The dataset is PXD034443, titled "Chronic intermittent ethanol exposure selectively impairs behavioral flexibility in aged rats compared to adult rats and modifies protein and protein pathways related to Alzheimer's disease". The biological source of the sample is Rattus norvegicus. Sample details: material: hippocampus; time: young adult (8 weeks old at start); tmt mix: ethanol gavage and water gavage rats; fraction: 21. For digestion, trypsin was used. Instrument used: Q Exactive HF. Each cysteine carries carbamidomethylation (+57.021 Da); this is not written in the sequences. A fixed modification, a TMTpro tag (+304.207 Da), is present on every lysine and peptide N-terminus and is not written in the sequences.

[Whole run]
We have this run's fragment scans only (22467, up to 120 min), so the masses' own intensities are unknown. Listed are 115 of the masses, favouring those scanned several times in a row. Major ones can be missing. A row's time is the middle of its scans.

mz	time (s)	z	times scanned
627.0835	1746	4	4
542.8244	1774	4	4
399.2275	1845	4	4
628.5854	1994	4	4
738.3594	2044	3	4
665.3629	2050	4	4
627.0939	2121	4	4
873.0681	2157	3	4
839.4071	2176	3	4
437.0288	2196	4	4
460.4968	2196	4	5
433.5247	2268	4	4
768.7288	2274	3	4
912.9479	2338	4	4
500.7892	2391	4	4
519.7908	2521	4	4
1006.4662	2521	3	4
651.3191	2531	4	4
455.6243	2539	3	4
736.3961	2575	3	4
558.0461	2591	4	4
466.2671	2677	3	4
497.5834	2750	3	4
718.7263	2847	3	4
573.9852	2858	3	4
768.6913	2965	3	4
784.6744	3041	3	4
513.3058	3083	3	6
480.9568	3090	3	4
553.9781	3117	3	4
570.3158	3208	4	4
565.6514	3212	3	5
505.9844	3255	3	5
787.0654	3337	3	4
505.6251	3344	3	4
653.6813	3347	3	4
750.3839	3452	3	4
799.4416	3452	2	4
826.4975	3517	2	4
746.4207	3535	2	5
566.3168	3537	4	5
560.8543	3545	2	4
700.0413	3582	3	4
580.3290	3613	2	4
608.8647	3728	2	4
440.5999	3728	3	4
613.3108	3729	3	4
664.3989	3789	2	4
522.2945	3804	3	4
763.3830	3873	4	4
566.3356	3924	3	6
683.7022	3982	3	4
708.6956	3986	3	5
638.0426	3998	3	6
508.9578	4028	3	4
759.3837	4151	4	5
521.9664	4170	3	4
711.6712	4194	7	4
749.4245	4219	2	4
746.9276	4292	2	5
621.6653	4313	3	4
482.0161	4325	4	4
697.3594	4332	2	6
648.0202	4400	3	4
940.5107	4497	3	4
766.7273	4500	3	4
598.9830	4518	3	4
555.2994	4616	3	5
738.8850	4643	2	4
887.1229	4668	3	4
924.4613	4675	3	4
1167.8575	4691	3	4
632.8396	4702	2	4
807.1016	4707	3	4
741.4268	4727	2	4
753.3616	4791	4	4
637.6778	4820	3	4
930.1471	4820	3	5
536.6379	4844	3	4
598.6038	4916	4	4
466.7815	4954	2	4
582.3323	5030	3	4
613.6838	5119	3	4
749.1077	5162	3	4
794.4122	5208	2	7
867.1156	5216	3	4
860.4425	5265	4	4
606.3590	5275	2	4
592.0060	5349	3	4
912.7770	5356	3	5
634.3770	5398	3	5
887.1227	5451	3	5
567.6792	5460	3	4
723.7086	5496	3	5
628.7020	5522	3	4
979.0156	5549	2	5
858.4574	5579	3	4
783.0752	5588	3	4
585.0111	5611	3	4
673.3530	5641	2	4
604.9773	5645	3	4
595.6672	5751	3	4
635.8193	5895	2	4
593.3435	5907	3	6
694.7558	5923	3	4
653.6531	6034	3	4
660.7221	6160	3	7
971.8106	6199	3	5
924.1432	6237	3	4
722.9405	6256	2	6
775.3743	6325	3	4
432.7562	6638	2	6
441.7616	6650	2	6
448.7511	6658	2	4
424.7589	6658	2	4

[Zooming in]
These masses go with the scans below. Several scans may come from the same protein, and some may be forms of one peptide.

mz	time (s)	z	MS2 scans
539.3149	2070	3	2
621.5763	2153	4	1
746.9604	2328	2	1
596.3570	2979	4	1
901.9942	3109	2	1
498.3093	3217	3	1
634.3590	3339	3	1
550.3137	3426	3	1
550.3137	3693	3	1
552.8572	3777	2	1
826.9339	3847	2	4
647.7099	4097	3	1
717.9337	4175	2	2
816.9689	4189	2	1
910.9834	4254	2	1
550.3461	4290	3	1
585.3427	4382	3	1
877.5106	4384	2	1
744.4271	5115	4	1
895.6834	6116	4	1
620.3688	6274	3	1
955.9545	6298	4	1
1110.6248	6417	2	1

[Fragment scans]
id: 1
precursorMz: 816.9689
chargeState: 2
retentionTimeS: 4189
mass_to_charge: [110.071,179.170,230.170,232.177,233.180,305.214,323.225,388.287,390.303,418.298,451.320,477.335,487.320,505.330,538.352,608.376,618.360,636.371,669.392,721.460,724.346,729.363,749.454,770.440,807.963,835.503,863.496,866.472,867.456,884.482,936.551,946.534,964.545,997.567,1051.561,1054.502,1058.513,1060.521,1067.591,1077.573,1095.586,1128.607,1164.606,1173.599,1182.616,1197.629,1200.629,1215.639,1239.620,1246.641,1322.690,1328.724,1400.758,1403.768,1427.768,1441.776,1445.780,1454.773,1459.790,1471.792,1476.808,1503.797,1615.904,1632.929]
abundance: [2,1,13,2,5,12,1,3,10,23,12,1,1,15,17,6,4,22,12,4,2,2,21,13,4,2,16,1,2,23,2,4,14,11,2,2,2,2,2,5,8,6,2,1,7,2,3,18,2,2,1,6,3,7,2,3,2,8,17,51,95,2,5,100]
Best match: LSMINTMSK
Estimated confidence: confident, 99%
Could also be: none
Peak labels: whole tag (305.214), a1 (390.303), b1 (418.298), y1 (451.320), a2 (477.335), b2-H2O (487.320), b2 (505.330), y2 (538.352), a3 (608.376), b3-H2O (618.360), b3 (636.371), y3 (669.392), a4 (721.460), b4 (749.454), y4 (770.440), precursor-H2O(2+) (807.963), a5 (835.503), b5 (863.496), y5-H2O (866.472), y5-NH3 (867.456), y5 (884.482), a6 (936.551), b6-H2O (946.534), b6 (964.545), y6 (997.567), a7 (1067.591), b7-H2O (1077.573), b7 (1095.586), y7 (1128.607), b8-H2O (1164.606), b8 (1182.616), y8-H2O (1197.629), y8 (1215.639), precursor (1632.929)

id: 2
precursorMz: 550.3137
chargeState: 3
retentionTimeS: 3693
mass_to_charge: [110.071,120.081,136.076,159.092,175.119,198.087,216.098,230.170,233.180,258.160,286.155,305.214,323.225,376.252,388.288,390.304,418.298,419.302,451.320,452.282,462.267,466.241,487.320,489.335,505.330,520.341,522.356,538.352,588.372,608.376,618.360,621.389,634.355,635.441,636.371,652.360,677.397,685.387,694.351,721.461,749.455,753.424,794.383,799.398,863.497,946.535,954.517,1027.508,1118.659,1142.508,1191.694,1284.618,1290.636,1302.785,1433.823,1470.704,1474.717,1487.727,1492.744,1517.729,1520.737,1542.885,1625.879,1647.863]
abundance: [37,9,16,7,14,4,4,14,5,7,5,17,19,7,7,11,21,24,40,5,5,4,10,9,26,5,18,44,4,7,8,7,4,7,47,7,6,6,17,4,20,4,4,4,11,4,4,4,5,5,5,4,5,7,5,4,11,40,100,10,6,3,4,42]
Against scan 1, this peptide measures about 16.00 Da heavier. The peaks in common include that scan's b1, b2, b3, b4, b5, y1 and y2. Moved by the same mass: that scan's y3 to 685.387.
Best match: LSMINTM(ox)SK
Estimated confidence: confident, 99%
Could also be: none
Peak labels: whole tag (305.214), a1 (390.304), b1 (418.298), y1 (451.320), b2-H2O (487.320), b2 (505.330), y2-H2O (520.341), y2 (538.352), a3 (608.376), b3-H2O (618.360), y3-CH4SO (621.389), b3 (636.371), y3 (685.387), a4 (721.461), b4 (749.455), b5 (863.497), b6-H2O (946.535)

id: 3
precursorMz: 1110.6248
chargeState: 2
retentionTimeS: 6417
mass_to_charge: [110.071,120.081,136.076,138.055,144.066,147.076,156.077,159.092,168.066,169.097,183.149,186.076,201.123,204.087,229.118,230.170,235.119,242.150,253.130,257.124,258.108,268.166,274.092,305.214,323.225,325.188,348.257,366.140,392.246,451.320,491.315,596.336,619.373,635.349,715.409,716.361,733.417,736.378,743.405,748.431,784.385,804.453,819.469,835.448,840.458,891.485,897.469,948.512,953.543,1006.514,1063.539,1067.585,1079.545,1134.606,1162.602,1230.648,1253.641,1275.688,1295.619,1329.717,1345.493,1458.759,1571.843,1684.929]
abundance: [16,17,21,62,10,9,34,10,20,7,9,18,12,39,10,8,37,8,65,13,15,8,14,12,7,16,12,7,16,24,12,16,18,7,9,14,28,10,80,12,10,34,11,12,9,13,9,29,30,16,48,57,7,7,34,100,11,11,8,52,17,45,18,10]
Best match: SGFFPINYVEILVALPH
Estimated confidence: confident, 99%
Could also be: none
Peak labels: immonium H (110.071), immonium F (120.081), immonium Y (136.076), y1 (156.077), internal VE-CO (201.123), internal VE (229.118), y2-H2O (235.119), y2 (253.130), whole tag (305.214), internal PIN (325.188), b1 (392.246), b3 (596.336), a4 (715.409), internal PINYVE (716.361), b4 (743.405), y14-NH3(2+) (804.453), b5 (840.458), b6 (953.543), b7 (1067.585), b8 (1230.648), b9 (1329.717), b10 (1458.759), b11 (1571.843), b12 (1684.929)

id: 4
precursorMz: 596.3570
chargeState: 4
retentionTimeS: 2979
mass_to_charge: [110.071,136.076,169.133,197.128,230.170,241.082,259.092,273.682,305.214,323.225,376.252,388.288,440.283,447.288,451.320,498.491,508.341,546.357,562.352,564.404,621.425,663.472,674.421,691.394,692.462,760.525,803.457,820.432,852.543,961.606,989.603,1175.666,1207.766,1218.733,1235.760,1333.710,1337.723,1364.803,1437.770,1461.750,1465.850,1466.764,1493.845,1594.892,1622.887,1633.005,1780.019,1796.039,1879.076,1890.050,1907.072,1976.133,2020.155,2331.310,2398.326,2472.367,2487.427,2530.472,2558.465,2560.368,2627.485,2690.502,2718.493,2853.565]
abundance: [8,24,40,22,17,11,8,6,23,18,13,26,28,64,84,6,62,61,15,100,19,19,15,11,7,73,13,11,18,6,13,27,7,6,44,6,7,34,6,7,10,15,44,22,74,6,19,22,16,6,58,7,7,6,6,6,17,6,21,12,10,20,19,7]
Best match: AAVQEKEEEPVIK
Estimated confidence: confident, 99%
Could also be: none
Peak labels: internal PV-CO (169.133), internal PV (197.128), internal EE-H2O (241.082), internal EE (259.092), whole tag (305.214), b1 (376.252), b2 (447.288), y1 (451.320), b3 (546.357), internal EK (562.352), y2 (564.404), y3 (663.472), b4 (674.421), internal EKE (691.394), y4 (760.525), b5 (803.457), internal EKEE (820.432), a6 (1207.766), b6-NH3 (1218.733), b6 (1235.760), b7 (1364.803), a8 (1465.850), b8 (1493.845), a9 (1594.892), b9 (1622.887)

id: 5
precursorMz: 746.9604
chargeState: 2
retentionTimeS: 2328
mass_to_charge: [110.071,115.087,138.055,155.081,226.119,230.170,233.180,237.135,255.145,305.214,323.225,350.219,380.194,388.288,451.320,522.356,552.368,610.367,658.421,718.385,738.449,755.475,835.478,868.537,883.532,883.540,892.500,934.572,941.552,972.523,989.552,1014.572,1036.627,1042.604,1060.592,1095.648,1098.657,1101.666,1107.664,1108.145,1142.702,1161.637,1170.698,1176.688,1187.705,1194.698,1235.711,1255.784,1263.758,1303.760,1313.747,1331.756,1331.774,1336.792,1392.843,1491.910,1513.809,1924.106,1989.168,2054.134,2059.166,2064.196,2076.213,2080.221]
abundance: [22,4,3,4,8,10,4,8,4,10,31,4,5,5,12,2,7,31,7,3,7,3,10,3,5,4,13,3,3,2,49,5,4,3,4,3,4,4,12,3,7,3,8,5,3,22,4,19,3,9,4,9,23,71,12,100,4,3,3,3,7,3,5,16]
Best match: VHLTWTK
Estimated confidence: likely, 80%
Could also be: none
Peak labels: immonium H (110.071), whole tag (305.214), y1 (451.320), y2 (552.368), y3 (738.449), b4 (755.475), y5-H2O (934.572), b5 (941.552), b6 (1042.604)

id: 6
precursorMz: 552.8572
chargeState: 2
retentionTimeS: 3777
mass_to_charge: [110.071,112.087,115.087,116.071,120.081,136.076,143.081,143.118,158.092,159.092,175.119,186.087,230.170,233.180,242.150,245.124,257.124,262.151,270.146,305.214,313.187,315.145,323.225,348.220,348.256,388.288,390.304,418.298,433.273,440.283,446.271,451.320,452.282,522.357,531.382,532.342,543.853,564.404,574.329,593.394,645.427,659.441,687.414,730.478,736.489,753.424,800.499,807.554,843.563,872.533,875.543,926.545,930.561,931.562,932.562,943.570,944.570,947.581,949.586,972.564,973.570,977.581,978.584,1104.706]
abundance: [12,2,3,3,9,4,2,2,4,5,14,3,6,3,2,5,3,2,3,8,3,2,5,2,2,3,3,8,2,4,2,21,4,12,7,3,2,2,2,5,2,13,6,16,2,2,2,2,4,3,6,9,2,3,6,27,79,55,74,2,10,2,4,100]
Best match: LLQAISR
Estimated confidence: probable, 90%
Could also be: none
Peak labels: immonium R-NH3 (112.087), y1-NH3 (158.092), y1 (175.119), y2-NH3 (245.124), y2 (262.151), whole tag (305.214), a1 (390.304), b1 (418.298), y4 (446.271), b2 (531.382), precursor-H2O(2+) (543.853), y5 (574.329), b3 (659.441), y6 (687.414), b4 (730.478), b5 (843.563), precursor (1104.706)

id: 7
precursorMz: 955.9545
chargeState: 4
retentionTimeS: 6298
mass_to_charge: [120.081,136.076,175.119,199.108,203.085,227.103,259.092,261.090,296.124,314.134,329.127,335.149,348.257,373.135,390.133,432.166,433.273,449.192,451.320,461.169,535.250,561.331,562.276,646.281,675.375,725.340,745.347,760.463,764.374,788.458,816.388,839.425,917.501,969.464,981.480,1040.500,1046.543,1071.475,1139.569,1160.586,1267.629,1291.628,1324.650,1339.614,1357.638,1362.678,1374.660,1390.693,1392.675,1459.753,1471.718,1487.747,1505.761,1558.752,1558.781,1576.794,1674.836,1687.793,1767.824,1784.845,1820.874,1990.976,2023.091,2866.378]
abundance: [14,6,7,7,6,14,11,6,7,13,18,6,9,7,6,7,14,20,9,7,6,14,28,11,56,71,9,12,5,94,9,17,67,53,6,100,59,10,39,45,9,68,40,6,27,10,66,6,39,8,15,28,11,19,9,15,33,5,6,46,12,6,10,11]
Best match: QQNIEENMTIAMEEAPESFGQVAMLYINCR
Estimated confidence: confident, 99%
Could also be: none
Peak labels: immonium F (120.081), immonium Y (136.076), y1 (175.119), internal PE-CO (199.108), internal AM (203.085), internal PE (227.103), internal EE (259.092), internal ME (261.090), internal PES-H2O (296.124), internal PES (314.134), y2 (335.149), internal EEN (373.135), internal MEE (390.133), y3-NH3 (432.166), b1 (433.273), y3 (449.192), internal AMEE (461.169), b2 (561.331), y4 (562.276), internal PESFGQ (646.281), b3 (675.375), y5 (725.340), a4 (760.463), b4 (788.458), b5 (917.501), y7 (969.464), y8 (1040.500), b6 (1046.543), y9 (1139.569), b7 (1160.586), y10 (1267.629), b8 (1291.628), y11 (1324.650), b9-H2O (1374.660), b9 (1392.675), y12 (1471.718), b10-H2O (1487.747), b10 (1505.761), y13 (1558.752), b11-H2O (1558.781), b11 (1576.794), y14 (1687.793), y15-NH3 (1767.824), y15 (1784.845)

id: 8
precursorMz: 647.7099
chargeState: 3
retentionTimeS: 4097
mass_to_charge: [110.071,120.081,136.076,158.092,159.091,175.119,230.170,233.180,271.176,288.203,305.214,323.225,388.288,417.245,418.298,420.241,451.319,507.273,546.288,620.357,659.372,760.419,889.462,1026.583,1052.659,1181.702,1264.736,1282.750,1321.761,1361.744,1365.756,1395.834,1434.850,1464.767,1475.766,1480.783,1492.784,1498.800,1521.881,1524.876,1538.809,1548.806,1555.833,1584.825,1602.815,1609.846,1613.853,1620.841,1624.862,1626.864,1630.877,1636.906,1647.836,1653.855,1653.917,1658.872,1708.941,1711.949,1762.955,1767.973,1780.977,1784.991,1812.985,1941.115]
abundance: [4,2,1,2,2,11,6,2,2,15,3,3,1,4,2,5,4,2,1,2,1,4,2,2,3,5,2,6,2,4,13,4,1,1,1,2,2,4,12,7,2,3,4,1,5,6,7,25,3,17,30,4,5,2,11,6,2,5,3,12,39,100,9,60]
Best match: DSLKETIEELR
Estimated confidence: confident, 99%
Could also be: none
Peak labels: y1-NH3 (158.092), y1 (175.119), y2-NH3 (271.176), y2 (288.203), whole tag (305.214), y3 (417.245), b1 (420.241), b2 (507.273), y4 (546.288), b3 (620.357), y5 (659.372), y6 (760.419), y7 (889.462), b4 (1052.659), b5 (1181.702), b6-H2O (1264.736), b6 (1282.750), y8 (1321.761), b7 (1395.834), y9 (1434.850), y10 (1521.881), b8 (1524.876), b9 (1653.917), precursor (1941.115)

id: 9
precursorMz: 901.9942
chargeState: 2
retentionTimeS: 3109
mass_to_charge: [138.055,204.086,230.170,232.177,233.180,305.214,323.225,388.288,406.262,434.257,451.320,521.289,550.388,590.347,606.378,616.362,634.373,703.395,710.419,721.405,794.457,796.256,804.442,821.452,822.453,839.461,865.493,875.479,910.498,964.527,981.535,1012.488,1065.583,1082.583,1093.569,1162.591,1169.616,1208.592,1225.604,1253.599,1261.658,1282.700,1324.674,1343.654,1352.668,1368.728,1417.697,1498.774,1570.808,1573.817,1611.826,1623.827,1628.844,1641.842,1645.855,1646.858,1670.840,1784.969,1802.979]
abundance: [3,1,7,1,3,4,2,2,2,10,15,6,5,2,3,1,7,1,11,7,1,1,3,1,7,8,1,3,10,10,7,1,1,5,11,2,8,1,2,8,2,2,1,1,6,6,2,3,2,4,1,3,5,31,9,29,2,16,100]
Best match: ESLSTAAECVK
Estimated confidence: confident, 99%
Could also be: none
Peak labels: whole tag (305.214), a1 (406.262), b1 (434.257), y1 (451.320), b2 (521.289), y2 (550.388), a3 (606.378), b3-H2O (616.362), b3 (634.373), b4-H2O (703.395), y3 (710.419), b4 (721.405), a5 (794.457), b5-H2O (804.442), y4-H2O (821.452), b5 (822.453), y4 (839.461), b6-H2O (875.479), y5 (910.498), b7 (964.527), y6 (981.535), y7 (1082.583), b8 (1093.569), y8 (1169.616), a9 (1225.604), b9 (1253.599), y9 (1282.700), a10 (1324.674), b10 (1352.668), precursor (1802.979)

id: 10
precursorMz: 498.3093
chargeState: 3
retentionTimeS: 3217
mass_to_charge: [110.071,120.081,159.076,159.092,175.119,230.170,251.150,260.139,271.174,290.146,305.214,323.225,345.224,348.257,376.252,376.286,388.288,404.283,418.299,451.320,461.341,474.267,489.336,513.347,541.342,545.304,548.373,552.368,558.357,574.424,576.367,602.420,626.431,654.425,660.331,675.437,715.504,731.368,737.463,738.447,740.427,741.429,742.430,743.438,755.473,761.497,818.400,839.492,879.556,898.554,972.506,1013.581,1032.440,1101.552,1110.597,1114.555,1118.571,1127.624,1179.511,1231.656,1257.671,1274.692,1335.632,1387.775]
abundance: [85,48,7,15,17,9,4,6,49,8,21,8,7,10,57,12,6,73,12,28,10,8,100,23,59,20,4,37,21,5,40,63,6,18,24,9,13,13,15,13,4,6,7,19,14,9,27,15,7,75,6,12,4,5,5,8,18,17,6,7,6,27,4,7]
Best match: VHLTWTK
Estimated confidence: confident, 99%
Could also be: none
Peak labels: immonium H (110.071), immonium W (159.092), b2(2+) (271.174), whole tag (305.214), a1 (376.286), b1 (404.283), y1 (451.320), a2 (513.347), b2 (541.342), y2 (552.368), a3 (626.431), b3 (654.425), b4-H2O (737.463), y3 (738.447), b4 (755.473), y4 (839.492)

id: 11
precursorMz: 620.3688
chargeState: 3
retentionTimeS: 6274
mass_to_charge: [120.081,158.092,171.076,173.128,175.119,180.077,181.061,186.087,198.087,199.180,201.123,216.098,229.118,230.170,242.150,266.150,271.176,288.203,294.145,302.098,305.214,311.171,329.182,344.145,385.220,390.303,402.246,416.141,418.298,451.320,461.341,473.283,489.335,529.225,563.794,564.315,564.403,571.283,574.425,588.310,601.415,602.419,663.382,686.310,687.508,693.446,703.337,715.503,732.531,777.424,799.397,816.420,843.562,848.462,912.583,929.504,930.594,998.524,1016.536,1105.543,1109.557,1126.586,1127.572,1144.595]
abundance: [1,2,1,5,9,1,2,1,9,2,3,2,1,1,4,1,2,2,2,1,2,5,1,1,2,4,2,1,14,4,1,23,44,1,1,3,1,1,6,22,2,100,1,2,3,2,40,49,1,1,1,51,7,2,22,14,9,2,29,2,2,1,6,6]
Best match: IALLQSLLDDANLR
Estimated confidence: confident, 99%
Could also be: none
Peak labels: y1-NH3 (158.092), internal SL-CO (173.128), y1 (175.119), internal AN (186.087), internal QS-H2O (198.087), internal SL (201.123), internal QS (216.098), internal LD (229.118), internal LQ (242.150), y2-NH3 (271.176), y2 (288.203), internal DDA (302.098), whole tag (305.214), internal LQS-H2O (311.171), internal LQS (329.182), internal LDD (344.145), y3-NH3 (385.220), a1 (390.303), y3 (402.246), internal DDAN (416.141), b1 (418.298), a2 (461.341), y4 (473.283), b2 (489.335), y10-H2O(2+) (563.794), y5-NH3 (571.283), a3 (574.425), y5 (588.310), b3 (602.419), y6-NH3 (686.310), a4 (687.508), y6 (703.337), b4 (715.503), y7-NH3 (799.397), y7 (816.420), b5 (843.562), b6-H2O (912.583), y8 (929.504), b6 (930.594), y9-H2O (998.524), y9 (1016.536), y10-H2O (1126.586), y10-NH3 (1127.572), y10 (1144.595)
Probably co-isolated: MQVNAEEVVVGDLVEIK, 4+, precursor 620.85. Ions: y1 (451.320), b2 (564.315), y2 (564.403), b3 (663.382), y3 (693.446), b4 (777.424), b5 (848.462)

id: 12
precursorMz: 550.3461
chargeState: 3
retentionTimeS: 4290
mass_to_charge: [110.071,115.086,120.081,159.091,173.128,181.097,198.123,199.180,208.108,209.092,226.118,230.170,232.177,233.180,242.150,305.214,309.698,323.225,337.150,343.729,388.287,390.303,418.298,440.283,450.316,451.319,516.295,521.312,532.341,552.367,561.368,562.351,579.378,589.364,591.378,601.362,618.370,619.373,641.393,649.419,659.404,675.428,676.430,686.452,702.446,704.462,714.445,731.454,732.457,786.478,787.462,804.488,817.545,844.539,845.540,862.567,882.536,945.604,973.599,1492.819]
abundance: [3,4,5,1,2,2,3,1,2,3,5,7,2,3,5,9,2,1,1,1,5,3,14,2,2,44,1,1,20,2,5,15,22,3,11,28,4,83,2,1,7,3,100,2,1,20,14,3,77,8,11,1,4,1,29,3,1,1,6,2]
Best match: LNSLLQPQK
Estimated confidence: confident, 99%
Could also be: none
Peak labels: internal QP-CO (198.123), internal QP (226.118), internal LQ (242.150), whole tag (305.214), a1 (390.303), b1 (418.298), y1 (451.319), b2 (532.341), y2-H2O (561.368), y2-NH3 (562.351), y2 (579.378), a3 (591.378), b3-H2O (601.362), b3 (619.373), y3-NH3 (659.404), y3 (676.430), a4 (704.462), b4-H2O (714.445), b4 (732.457), y4-H2O (786.478), y4-NH3 (787.462), y4 (804.488), a5 (817.545), b5 (845.540), a6 (945.604), b6 (973.599)

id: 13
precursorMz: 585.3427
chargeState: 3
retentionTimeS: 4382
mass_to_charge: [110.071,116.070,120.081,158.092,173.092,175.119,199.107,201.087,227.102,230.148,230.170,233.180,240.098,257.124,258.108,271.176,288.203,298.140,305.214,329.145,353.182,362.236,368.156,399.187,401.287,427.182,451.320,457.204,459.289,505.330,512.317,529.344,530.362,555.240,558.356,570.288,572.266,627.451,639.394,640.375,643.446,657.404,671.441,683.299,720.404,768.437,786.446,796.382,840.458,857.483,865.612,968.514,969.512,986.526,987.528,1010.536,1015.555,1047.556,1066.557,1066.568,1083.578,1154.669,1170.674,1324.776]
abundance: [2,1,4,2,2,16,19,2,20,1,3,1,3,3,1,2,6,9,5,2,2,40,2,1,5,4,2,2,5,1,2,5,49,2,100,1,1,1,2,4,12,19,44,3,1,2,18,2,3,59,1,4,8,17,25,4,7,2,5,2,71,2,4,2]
Best match: GPVLPEAEQQLLR
Estimated confidence: confident, 99%
Could also be: none
Peak labels: y1-NH3 (158.092), internal EA-CO (173.092), y1 (175.119), internal PE-CO (199.107), internal EA (201.087), internal PE (227.102), internal EQ-H2O (240.098), internal QQ (257.124), internal EQ (258.108), y2-NH3 (271.176), y2 (288.203), internal PEA (298.140), whole tag (305.214), internal AEQ (329.145), b1 (362.236), y3 (401.287), internal PEAE (427.182), internal AEQQ (457.204), b2 (459.289), y4-NH3 (512.317), y4 (529.344), a3 (530.362), internal PEAEQ (555.240), b3 (558.356), y5-NH3 (640.375), a4 (643.446), y5 (657.404), b4 (671.441), internal PEAEQQ (683.299), y6-H2O (768.437), y6 (786.446), y7-NH3 (840.458), y7 (857.483), y8-H2O (968.514), y8 (986.526), y9-NH3 (1066.557), y9 (1083.578)

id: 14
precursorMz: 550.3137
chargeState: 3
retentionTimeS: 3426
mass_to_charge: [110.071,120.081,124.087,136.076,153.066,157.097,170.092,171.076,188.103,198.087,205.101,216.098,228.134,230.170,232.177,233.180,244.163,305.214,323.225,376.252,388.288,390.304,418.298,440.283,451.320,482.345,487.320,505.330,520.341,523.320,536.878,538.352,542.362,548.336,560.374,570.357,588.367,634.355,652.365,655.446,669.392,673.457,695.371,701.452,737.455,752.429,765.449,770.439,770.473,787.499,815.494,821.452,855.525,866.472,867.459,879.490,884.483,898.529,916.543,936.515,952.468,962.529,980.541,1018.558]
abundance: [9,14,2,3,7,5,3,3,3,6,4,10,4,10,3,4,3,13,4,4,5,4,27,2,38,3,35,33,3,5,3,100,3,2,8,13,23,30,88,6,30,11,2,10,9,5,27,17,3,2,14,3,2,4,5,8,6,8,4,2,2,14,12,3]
The same precursor as scan 2, but 4 min earlier. A modification may sit on another residue here, which would move the fragments between the two sites. The peaks in common include scan 2's b1, b2, y1 and y2.
Best match: LSM(ox)INTMSK
Estimated confidence: confident, 99%
Could also be: none
Peak labels: internal NT-CO (188.103), internal NT-H2O (198.087), internal NT (216.098), internal IN (228.134), whole tag (305.214), a1 (390.304), b1 (418.298), y1 (451.320), b2-H2O (487.320), b2 (505.330), y2-H2O (520.341), y2 (538.352), b3-CH4SO (588.367), b3-H2O (634.355), b3 (652.365), y3 (669.392), b4-CH4SO (701.452), a4 (737.455), y4-H2O (752.429), b4 (765.449), y4 (770.439), b5-CH4SO (815.494), y5-H2O (866.472), y5-NH3 (867.459), b5 (879.490), y5 (884.483), b6-CH4SO (916.543), b6-H2O (962.529), b6 (980.541)

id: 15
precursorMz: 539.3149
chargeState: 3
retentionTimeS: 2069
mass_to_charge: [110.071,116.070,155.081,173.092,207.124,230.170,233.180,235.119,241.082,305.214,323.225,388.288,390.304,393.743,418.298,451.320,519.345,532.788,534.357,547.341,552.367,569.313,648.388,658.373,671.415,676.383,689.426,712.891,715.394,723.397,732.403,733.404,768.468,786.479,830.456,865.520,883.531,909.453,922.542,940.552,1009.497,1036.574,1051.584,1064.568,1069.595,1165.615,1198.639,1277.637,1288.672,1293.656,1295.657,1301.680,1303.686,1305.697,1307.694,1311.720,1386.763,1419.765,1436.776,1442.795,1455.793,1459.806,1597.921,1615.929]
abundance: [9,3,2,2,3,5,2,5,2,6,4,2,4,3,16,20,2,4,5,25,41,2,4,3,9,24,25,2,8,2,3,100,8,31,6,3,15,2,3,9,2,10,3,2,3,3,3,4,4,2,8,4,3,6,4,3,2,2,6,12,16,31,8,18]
Best match: LEEGPPHTK
Estimated confidence: confident, 99%
Could also be: none
Peak labels: immonium H (110.071), internal GP (155.081), internal PH-CO (207.124), internal PH (235.119), whole tag (305.214), a1 (390.304), y4(2+) (393.743), b1 (418.298), y1 (451.320), a2 (519.345), b7(2+) (532.788), y2-H2O (534.357), b2 (547.341), y2 (552.367), a3 (648.388), b3-H2O (658.373), y3-H2O (671.415), b3 (676.383), y3 (689.426), b4-H2O (715.394), b4 (733.404), y4-H2O (768.468), y4 (786.479), b5 (830.456), y5-H2O (865.520), y5 (883.531), y6-H2O (922.542), y6 (940.552), a7 (1036.574), y7-H2O (1051.584), b7 (1064.568), y7 (1069.595), b8 (1165.615), y8 (1198.639), precursor (1615.929)

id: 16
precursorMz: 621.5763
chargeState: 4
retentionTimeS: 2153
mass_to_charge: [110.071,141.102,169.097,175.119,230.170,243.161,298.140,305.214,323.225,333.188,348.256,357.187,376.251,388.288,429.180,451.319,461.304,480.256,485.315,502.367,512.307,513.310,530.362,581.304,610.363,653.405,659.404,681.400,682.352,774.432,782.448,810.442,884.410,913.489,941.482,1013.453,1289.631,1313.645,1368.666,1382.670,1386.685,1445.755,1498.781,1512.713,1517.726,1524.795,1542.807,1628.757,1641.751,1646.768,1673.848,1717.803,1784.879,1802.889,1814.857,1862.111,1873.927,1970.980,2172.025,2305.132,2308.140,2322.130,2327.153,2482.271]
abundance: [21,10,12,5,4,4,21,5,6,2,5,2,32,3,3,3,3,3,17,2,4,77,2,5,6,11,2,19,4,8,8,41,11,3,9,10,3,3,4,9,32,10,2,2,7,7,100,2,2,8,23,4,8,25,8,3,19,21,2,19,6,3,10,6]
Best match: AHPAEMPKEDSTTFASR
Estimated confidence: confident, 99%
Could also be: none
Peak labels: immonium H (110.071), internal PA-CO (141.102), internal PA (169.097), y1 (175.119), internal PAE (298.140), whole tag (305.214), y3 (333.188), a1 (348.256), b1 (376.251), internal PAEM (429.180), y4 (480.256), a2 (485.315), internal PK-CO (502.367), b2 (513.310), internal PK (530.362), y5 (581.304), b3 (610.363), a4 (653.405), internal PKE (659.404), b4 (681.400), y6 (682.352), internal PKED (774.432), a5 (782.448), b5 (810.442), y8 (884.410), a6 (913.489), b6 (941.482), y9 (1013.453), y10 (1445.755), y11-H2O (1524.795), y11 (1542.807), y12 (1673.848), y13 (1802.889), y14 (1873.927), y15 (1970.980)

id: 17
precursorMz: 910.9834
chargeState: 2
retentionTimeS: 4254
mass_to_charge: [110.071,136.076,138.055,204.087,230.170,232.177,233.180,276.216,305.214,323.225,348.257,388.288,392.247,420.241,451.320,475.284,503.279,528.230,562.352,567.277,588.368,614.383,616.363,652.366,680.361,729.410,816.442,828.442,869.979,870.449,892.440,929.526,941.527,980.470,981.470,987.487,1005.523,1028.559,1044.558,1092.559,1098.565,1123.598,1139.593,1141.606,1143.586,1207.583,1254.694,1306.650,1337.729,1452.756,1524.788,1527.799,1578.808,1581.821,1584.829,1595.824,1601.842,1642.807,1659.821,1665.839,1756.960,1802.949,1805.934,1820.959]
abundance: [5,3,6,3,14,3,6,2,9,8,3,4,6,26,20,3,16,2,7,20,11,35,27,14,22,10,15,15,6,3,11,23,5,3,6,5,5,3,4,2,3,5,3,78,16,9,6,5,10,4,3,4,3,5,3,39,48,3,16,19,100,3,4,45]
Best match: DM(ox)IPDLSDYK
Estimated confidence: confident, 99%
Could also be: none
Peak labels: immonium Y (136.076), whole tag (305.214), a1 (392.247), b1 (420.241), y1 (451.320), b2-CH4SO (503.279), internal PDLSD (528.230), b2 (567.277), y2 (614.383), b3-CH4SO (616.363), a3 (652.366), b3 (680.361), y3 (729.410), y4 (816.442), b5-CH4SO (828.442), b5 (892.440), y5 (929.526), b6-CH4SO (941.527), b6 (1005.523), b7-CH4SO (1028.559), y6 (1044.558), b7 (1092.559), y7-H2O (1123.598), y7 (1141.606), b8-CH4SO (1143.586), b8 (1207.583), y8 (1254.694), b9-CH4SO (1306.650), y9-CH4SO (1337.729), precursor (1820.959)

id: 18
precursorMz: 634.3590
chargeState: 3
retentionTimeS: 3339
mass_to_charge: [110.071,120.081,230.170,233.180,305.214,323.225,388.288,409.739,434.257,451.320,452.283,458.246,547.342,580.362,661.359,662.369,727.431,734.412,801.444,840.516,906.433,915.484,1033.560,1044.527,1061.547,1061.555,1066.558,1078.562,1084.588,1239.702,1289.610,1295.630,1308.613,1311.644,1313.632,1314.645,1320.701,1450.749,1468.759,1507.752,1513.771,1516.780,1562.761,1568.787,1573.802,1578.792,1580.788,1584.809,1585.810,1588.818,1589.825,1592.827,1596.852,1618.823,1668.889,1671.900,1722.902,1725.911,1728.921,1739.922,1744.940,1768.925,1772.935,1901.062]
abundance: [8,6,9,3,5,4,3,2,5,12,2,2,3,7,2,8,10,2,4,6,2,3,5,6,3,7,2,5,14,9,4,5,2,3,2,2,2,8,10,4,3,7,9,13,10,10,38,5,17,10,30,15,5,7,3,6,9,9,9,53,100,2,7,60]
Best match: ELDRNELFEK
Estimated confidence: confident, 99%
Could also be: none
Peak labels: immonium F (120.081), whole tag (305.214), b4(2+) (409.739), b1 (434.257), y1 (451.320), b5-NH3(2+) (458.246), b2 (547.342), y2 (580.362), b8(2+) (661.359), b3 (662.369), y3 (727.431), y9(2+) (734.412), b4-NH3 (801.444), y4 (840.516), b5-NH3 (915.484), a6 (1033.560), b6-NH3 (1044.527), b6 (1061.555), y7 (1239.702), b9 (1450.749), precursor (1901.062)

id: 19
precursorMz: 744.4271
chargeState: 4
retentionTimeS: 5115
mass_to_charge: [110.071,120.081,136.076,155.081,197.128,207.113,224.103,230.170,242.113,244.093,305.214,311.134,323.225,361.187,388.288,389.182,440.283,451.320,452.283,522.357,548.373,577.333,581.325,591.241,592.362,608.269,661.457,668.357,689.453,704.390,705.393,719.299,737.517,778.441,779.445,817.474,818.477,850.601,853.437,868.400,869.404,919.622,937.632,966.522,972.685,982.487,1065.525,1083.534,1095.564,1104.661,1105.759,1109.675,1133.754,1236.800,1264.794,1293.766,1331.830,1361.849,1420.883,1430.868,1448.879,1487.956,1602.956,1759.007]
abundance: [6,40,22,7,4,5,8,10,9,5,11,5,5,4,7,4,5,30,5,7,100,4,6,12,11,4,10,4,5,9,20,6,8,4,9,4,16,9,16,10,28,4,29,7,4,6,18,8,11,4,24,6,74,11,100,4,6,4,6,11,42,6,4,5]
Best match: KLSPVMPSPGSSFDQFLPK
Estimated confidence: confident, 99%
Could also be: none
Peak labels: immonium F (120.081), internal PG (155.081), internal PV (197.128), internal SPG-H2O (224.103), internal SPG (242.113), internal DQ (244.093), whole tag (305.214), y1 (451.320), y2 (548.373), internal PGSSFD (591.241), y3 (661.457), b1 (737.517), b2 (850.601), b3-H2O (919.622), b3 (937.632), a5 (1105.759), b5 (1133.754), a6 (1236.800), b6 (1264.794), b7 (1361.849), a8 (1420.883), b8-H2O (1430.868), b8 (1448.879), b10 (1602.956), b12-H2O (1759.007)

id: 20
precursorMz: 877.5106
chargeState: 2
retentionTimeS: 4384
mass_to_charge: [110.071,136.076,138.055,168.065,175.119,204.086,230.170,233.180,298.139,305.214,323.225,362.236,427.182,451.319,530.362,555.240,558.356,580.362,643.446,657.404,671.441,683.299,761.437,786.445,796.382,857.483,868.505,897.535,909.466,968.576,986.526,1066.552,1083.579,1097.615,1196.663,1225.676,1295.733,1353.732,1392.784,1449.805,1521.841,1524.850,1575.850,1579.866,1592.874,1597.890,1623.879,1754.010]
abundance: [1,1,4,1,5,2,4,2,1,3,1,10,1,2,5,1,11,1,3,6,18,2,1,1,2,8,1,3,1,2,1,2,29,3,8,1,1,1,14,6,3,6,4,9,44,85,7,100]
Same neutral mass as scan 13, in a different charge state and at about the same time. The peaks in common include that scan's b3, b4, y1, y5, y6, y7, y8 and y9.
Best match: GPVLPEAEQQLLR
Estimated confidence: confident, 99%
Could also be: none
Peak labels: y1 (175.119), internal PEA (298.139), whole tag (305.214), b1 (362.236), internal PEAE (427.182), a3 (530.362), internal PEAEQ (555.240), b3 (558.356), a4 (643.446), y5 (657.404), b4 (671.441), internal PEAEQQ (683.299), y6 (786.445), y7 (857.483), precursor-H2O(2+) (868.505), b6 (897.535), b7 (968.576), y8 (986.526), y9-NH3 (1066.552), y9 (1083.579), b8 (1097.615), y10 (1196.663), b9 (1225.676), y11 (1295.733), b10 (1353.732), y12 (1392.784), precursor (1754.010)

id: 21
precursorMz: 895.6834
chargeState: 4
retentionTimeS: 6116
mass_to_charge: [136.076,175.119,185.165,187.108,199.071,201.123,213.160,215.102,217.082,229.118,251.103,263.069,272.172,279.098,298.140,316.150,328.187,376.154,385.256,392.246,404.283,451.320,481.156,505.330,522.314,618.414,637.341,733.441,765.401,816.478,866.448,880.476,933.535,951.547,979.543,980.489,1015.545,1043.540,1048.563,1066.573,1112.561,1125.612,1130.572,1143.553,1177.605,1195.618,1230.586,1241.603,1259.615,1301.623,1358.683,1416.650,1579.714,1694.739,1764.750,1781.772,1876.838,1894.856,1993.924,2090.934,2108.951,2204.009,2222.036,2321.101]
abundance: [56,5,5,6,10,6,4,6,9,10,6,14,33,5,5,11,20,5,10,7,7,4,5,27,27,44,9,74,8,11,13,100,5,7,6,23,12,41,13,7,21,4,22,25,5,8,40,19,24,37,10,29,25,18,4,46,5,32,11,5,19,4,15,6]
Best match: SLIDM(ox)YSEVLDVLSDYDASYNTQDHLPR
Estimated confidence: confident, 99%
Could also be: none
Peak labels: immonium Y (136.076), y1 (175.119), internal VL-CO (185.165), internal DV-CO (187.108), internal SE-H2O (199.071), internal LS (201.123), internal VL (213.160), internal DV (215.102), internal SE (217.082), internal ID (229.118), internal YS (251.103), internal DM(ox) (263.069), y2 (272.172), internal DY (279.098), internal SEV-H2O (298.140), internal SEV (316.150), internal VLD (328.187), internal IDM(ox) (376.154), y3 (385.256), b1 (392.246), internal SDYD (481.156), b2 (505.330), y4 (522.314), b3 (618.414), y5 (637.341), b4 (733.441), y6 (765.401), b5-CH4SO (816.478), y7 (866.448), b5 (880.476), b6-CH4SO (979.543), y8 (980.489), a6 (1015.545), b6 (1043.540), b7-CH4SO (1066.573), b7-H2O (1112.561), b7 (1130.572), y9 (1143.553), b8-CH4SO (1195.618), y10 (1230.586), b8-H2O (1241.603), b8 (1259.615), y11 (1301.623), b9 (1358.683), y12 (1416.650), y13 (1579.714), y14 (1694.739), y15-NH3 (1764.750), y15 (1781.772), y16-H2O (1876.838), y16 (1894.856), y17 (1993.924), y18-H2O (2090.934), y18 (2108.951), y19-H2O (2204.009), y19 (2222.036), y20 (2321.101)

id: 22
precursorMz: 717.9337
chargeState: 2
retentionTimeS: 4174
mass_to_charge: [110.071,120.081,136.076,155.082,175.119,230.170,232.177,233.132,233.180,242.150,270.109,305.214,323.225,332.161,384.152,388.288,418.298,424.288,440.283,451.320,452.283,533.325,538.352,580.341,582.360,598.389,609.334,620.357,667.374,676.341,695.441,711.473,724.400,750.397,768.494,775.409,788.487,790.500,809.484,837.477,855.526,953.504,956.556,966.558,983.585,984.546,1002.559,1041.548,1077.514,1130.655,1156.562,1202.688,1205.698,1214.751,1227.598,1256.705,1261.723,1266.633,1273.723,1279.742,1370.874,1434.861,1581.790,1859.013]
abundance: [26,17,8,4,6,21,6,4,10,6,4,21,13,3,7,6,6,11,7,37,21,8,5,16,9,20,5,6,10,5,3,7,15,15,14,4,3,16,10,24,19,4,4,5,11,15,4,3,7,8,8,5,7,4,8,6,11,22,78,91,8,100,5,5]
Best match: FQSGLFK
Estimated confidence: confident, 99%
Could also be: none
Peak labels: immonium F (120.081), whole tag (305.214), a1 (424.288), y1 (451.320), b1 (452.283), b2 (580.341), y2 (598.389), b3 (667.374), y3 (711.473), b4 (724.400), y4 (768.494), a5 (809.484), b5 (837.477), y5 (855.526), a6 (956.556), y6-NH3 (966.558), y6 (983.585), b6 (984.546), precursor (1434.861)

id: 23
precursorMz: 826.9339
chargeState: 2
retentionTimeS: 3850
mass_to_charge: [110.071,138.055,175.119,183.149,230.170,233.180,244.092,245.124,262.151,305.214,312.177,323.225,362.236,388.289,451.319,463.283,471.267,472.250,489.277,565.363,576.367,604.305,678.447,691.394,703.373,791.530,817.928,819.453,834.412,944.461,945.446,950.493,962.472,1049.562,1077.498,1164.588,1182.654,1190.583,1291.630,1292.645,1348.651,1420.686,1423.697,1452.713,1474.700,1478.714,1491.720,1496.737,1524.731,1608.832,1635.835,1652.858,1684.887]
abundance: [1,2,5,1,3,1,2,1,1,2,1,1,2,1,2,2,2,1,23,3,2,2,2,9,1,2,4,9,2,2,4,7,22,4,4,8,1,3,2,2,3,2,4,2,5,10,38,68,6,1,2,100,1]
Best match: GTLDQMVDQVSR
Estimated confidence: confident, 99%
Could also be: none
Peak labels: y1 (175.119), y2-NH3 (245.124), y2 (262.151), whole tag (305.214), b1 (362.236), b2 (463.283), y4-H2O (471.267), y4-NH3 (472.250), y4 (489.277), b3 (576.367), y5 (604.305), b4 (691.394), y6 (703.373), precursor-H2O(2+) (817.928), b5 (819.453), y7 (834.412), y8-H2O (944.461), y8-NH3 (945.446), b6 (950.493), y8 (962.472), b7 (1049.562), y9 (1077.498), b8 (1164.588), y10 (1190.583), y11 (1291.630), b9 (1292.645), precursor (1652.858)

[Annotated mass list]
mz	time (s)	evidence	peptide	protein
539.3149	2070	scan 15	LEEGPPHTK	Slc12a5 (or a close relative)
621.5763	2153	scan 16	AHPAEMPKEDSTTFASR	Lmo7
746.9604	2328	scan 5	VHLTWTK (uncertain)	Slc12a5, if the peptide is right
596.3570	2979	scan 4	AAVQEKEEEPVIK	Atg2b
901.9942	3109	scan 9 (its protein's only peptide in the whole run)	ESLSTAAECVK	Exoc8 (rests on one peptide)
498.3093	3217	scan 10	VHLTWTK	Slc12a5
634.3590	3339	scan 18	ELDRNELFEK	Opa1
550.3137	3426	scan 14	LSM(ox)INTMSK	Sh3gl2
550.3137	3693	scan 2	LSMINTM(ox)SK	Sh3gl2
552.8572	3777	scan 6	LLQAISR	Slc12a5
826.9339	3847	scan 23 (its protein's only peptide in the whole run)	GTLDQMVDQVSR	Afmid (rests on one peptide)
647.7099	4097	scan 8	DSLKETIEELR	Hook3
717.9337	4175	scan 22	FQSGLFK	Ppp1r12b
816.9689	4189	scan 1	LSMINTMSK	Sh3gl2
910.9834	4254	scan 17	DM(ox)IPDLSDYK	Opa1
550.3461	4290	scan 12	LNSLLQPQK	Atg2b
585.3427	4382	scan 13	GPVLPEAEQQLLR	Atg2b
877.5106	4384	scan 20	GPVLPEAEQQLLR	Atg2b
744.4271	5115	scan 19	KLSPVMPSPGSSFDQFLPK	Lmo7
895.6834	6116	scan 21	SLIDM(ox)YSEVLDVLSDYDASYNTQDHLPR	Opa1
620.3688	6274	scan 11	IALLQSLLDDANLR	Hook3
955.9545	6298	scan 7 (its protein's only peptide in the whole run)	QQNIEENMTIAMEEAPESFGQVAMLYINCR	Ddi2 (rests on one peptide)
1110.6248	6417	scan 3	SGFFPINYVEILVALPH	Sh3gl2

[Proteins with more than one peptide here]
- Scans 1, 2, 3 and 14: 2 peptides of Endophilin-A1 (Sh3gl2, O35179). These scans cover residues 68-76 and 336-352 of its 352 residues.
- Scans 4, 12, 13 and 20: 3 peptides of Autophagy related 2B (Atg2b, F1MAF8). These scans cover residues 691-699, 1397-1409 and 1498-1510 of its 2076 residues.
- Scans 6, 10 and 15: 3 peptides of Solute carrier family 12 member 5 (Slc12a5, Q63633). These scans cover residues 532-538, 683-691 and 1027-1033 of its 1139 residues. 1 of the peptides could also come from a close relative. Scan 5 may belong here too.
- Scans 8 and 11: 2 peptides of Protein Hook homolog 3 (Hook3, A0A8I5ZWS4). These scans cover residues 418-428 and 489-502 of its 725 residues.
- Scans 16 and 19: 2 peptides of LIM domain 7 (Lmo7, A0ABK0LP56). These scans cover residues 353-371 and 783-799 of its 1729 residues.
- Scans 17, 18 and 21: 3 peptides of Dynamin-like GTPase OPA1, mitochondrial (Opa1, Q2TA68). These scans cover residues 124-133, 263-290 and 587-596 of its 960 residues.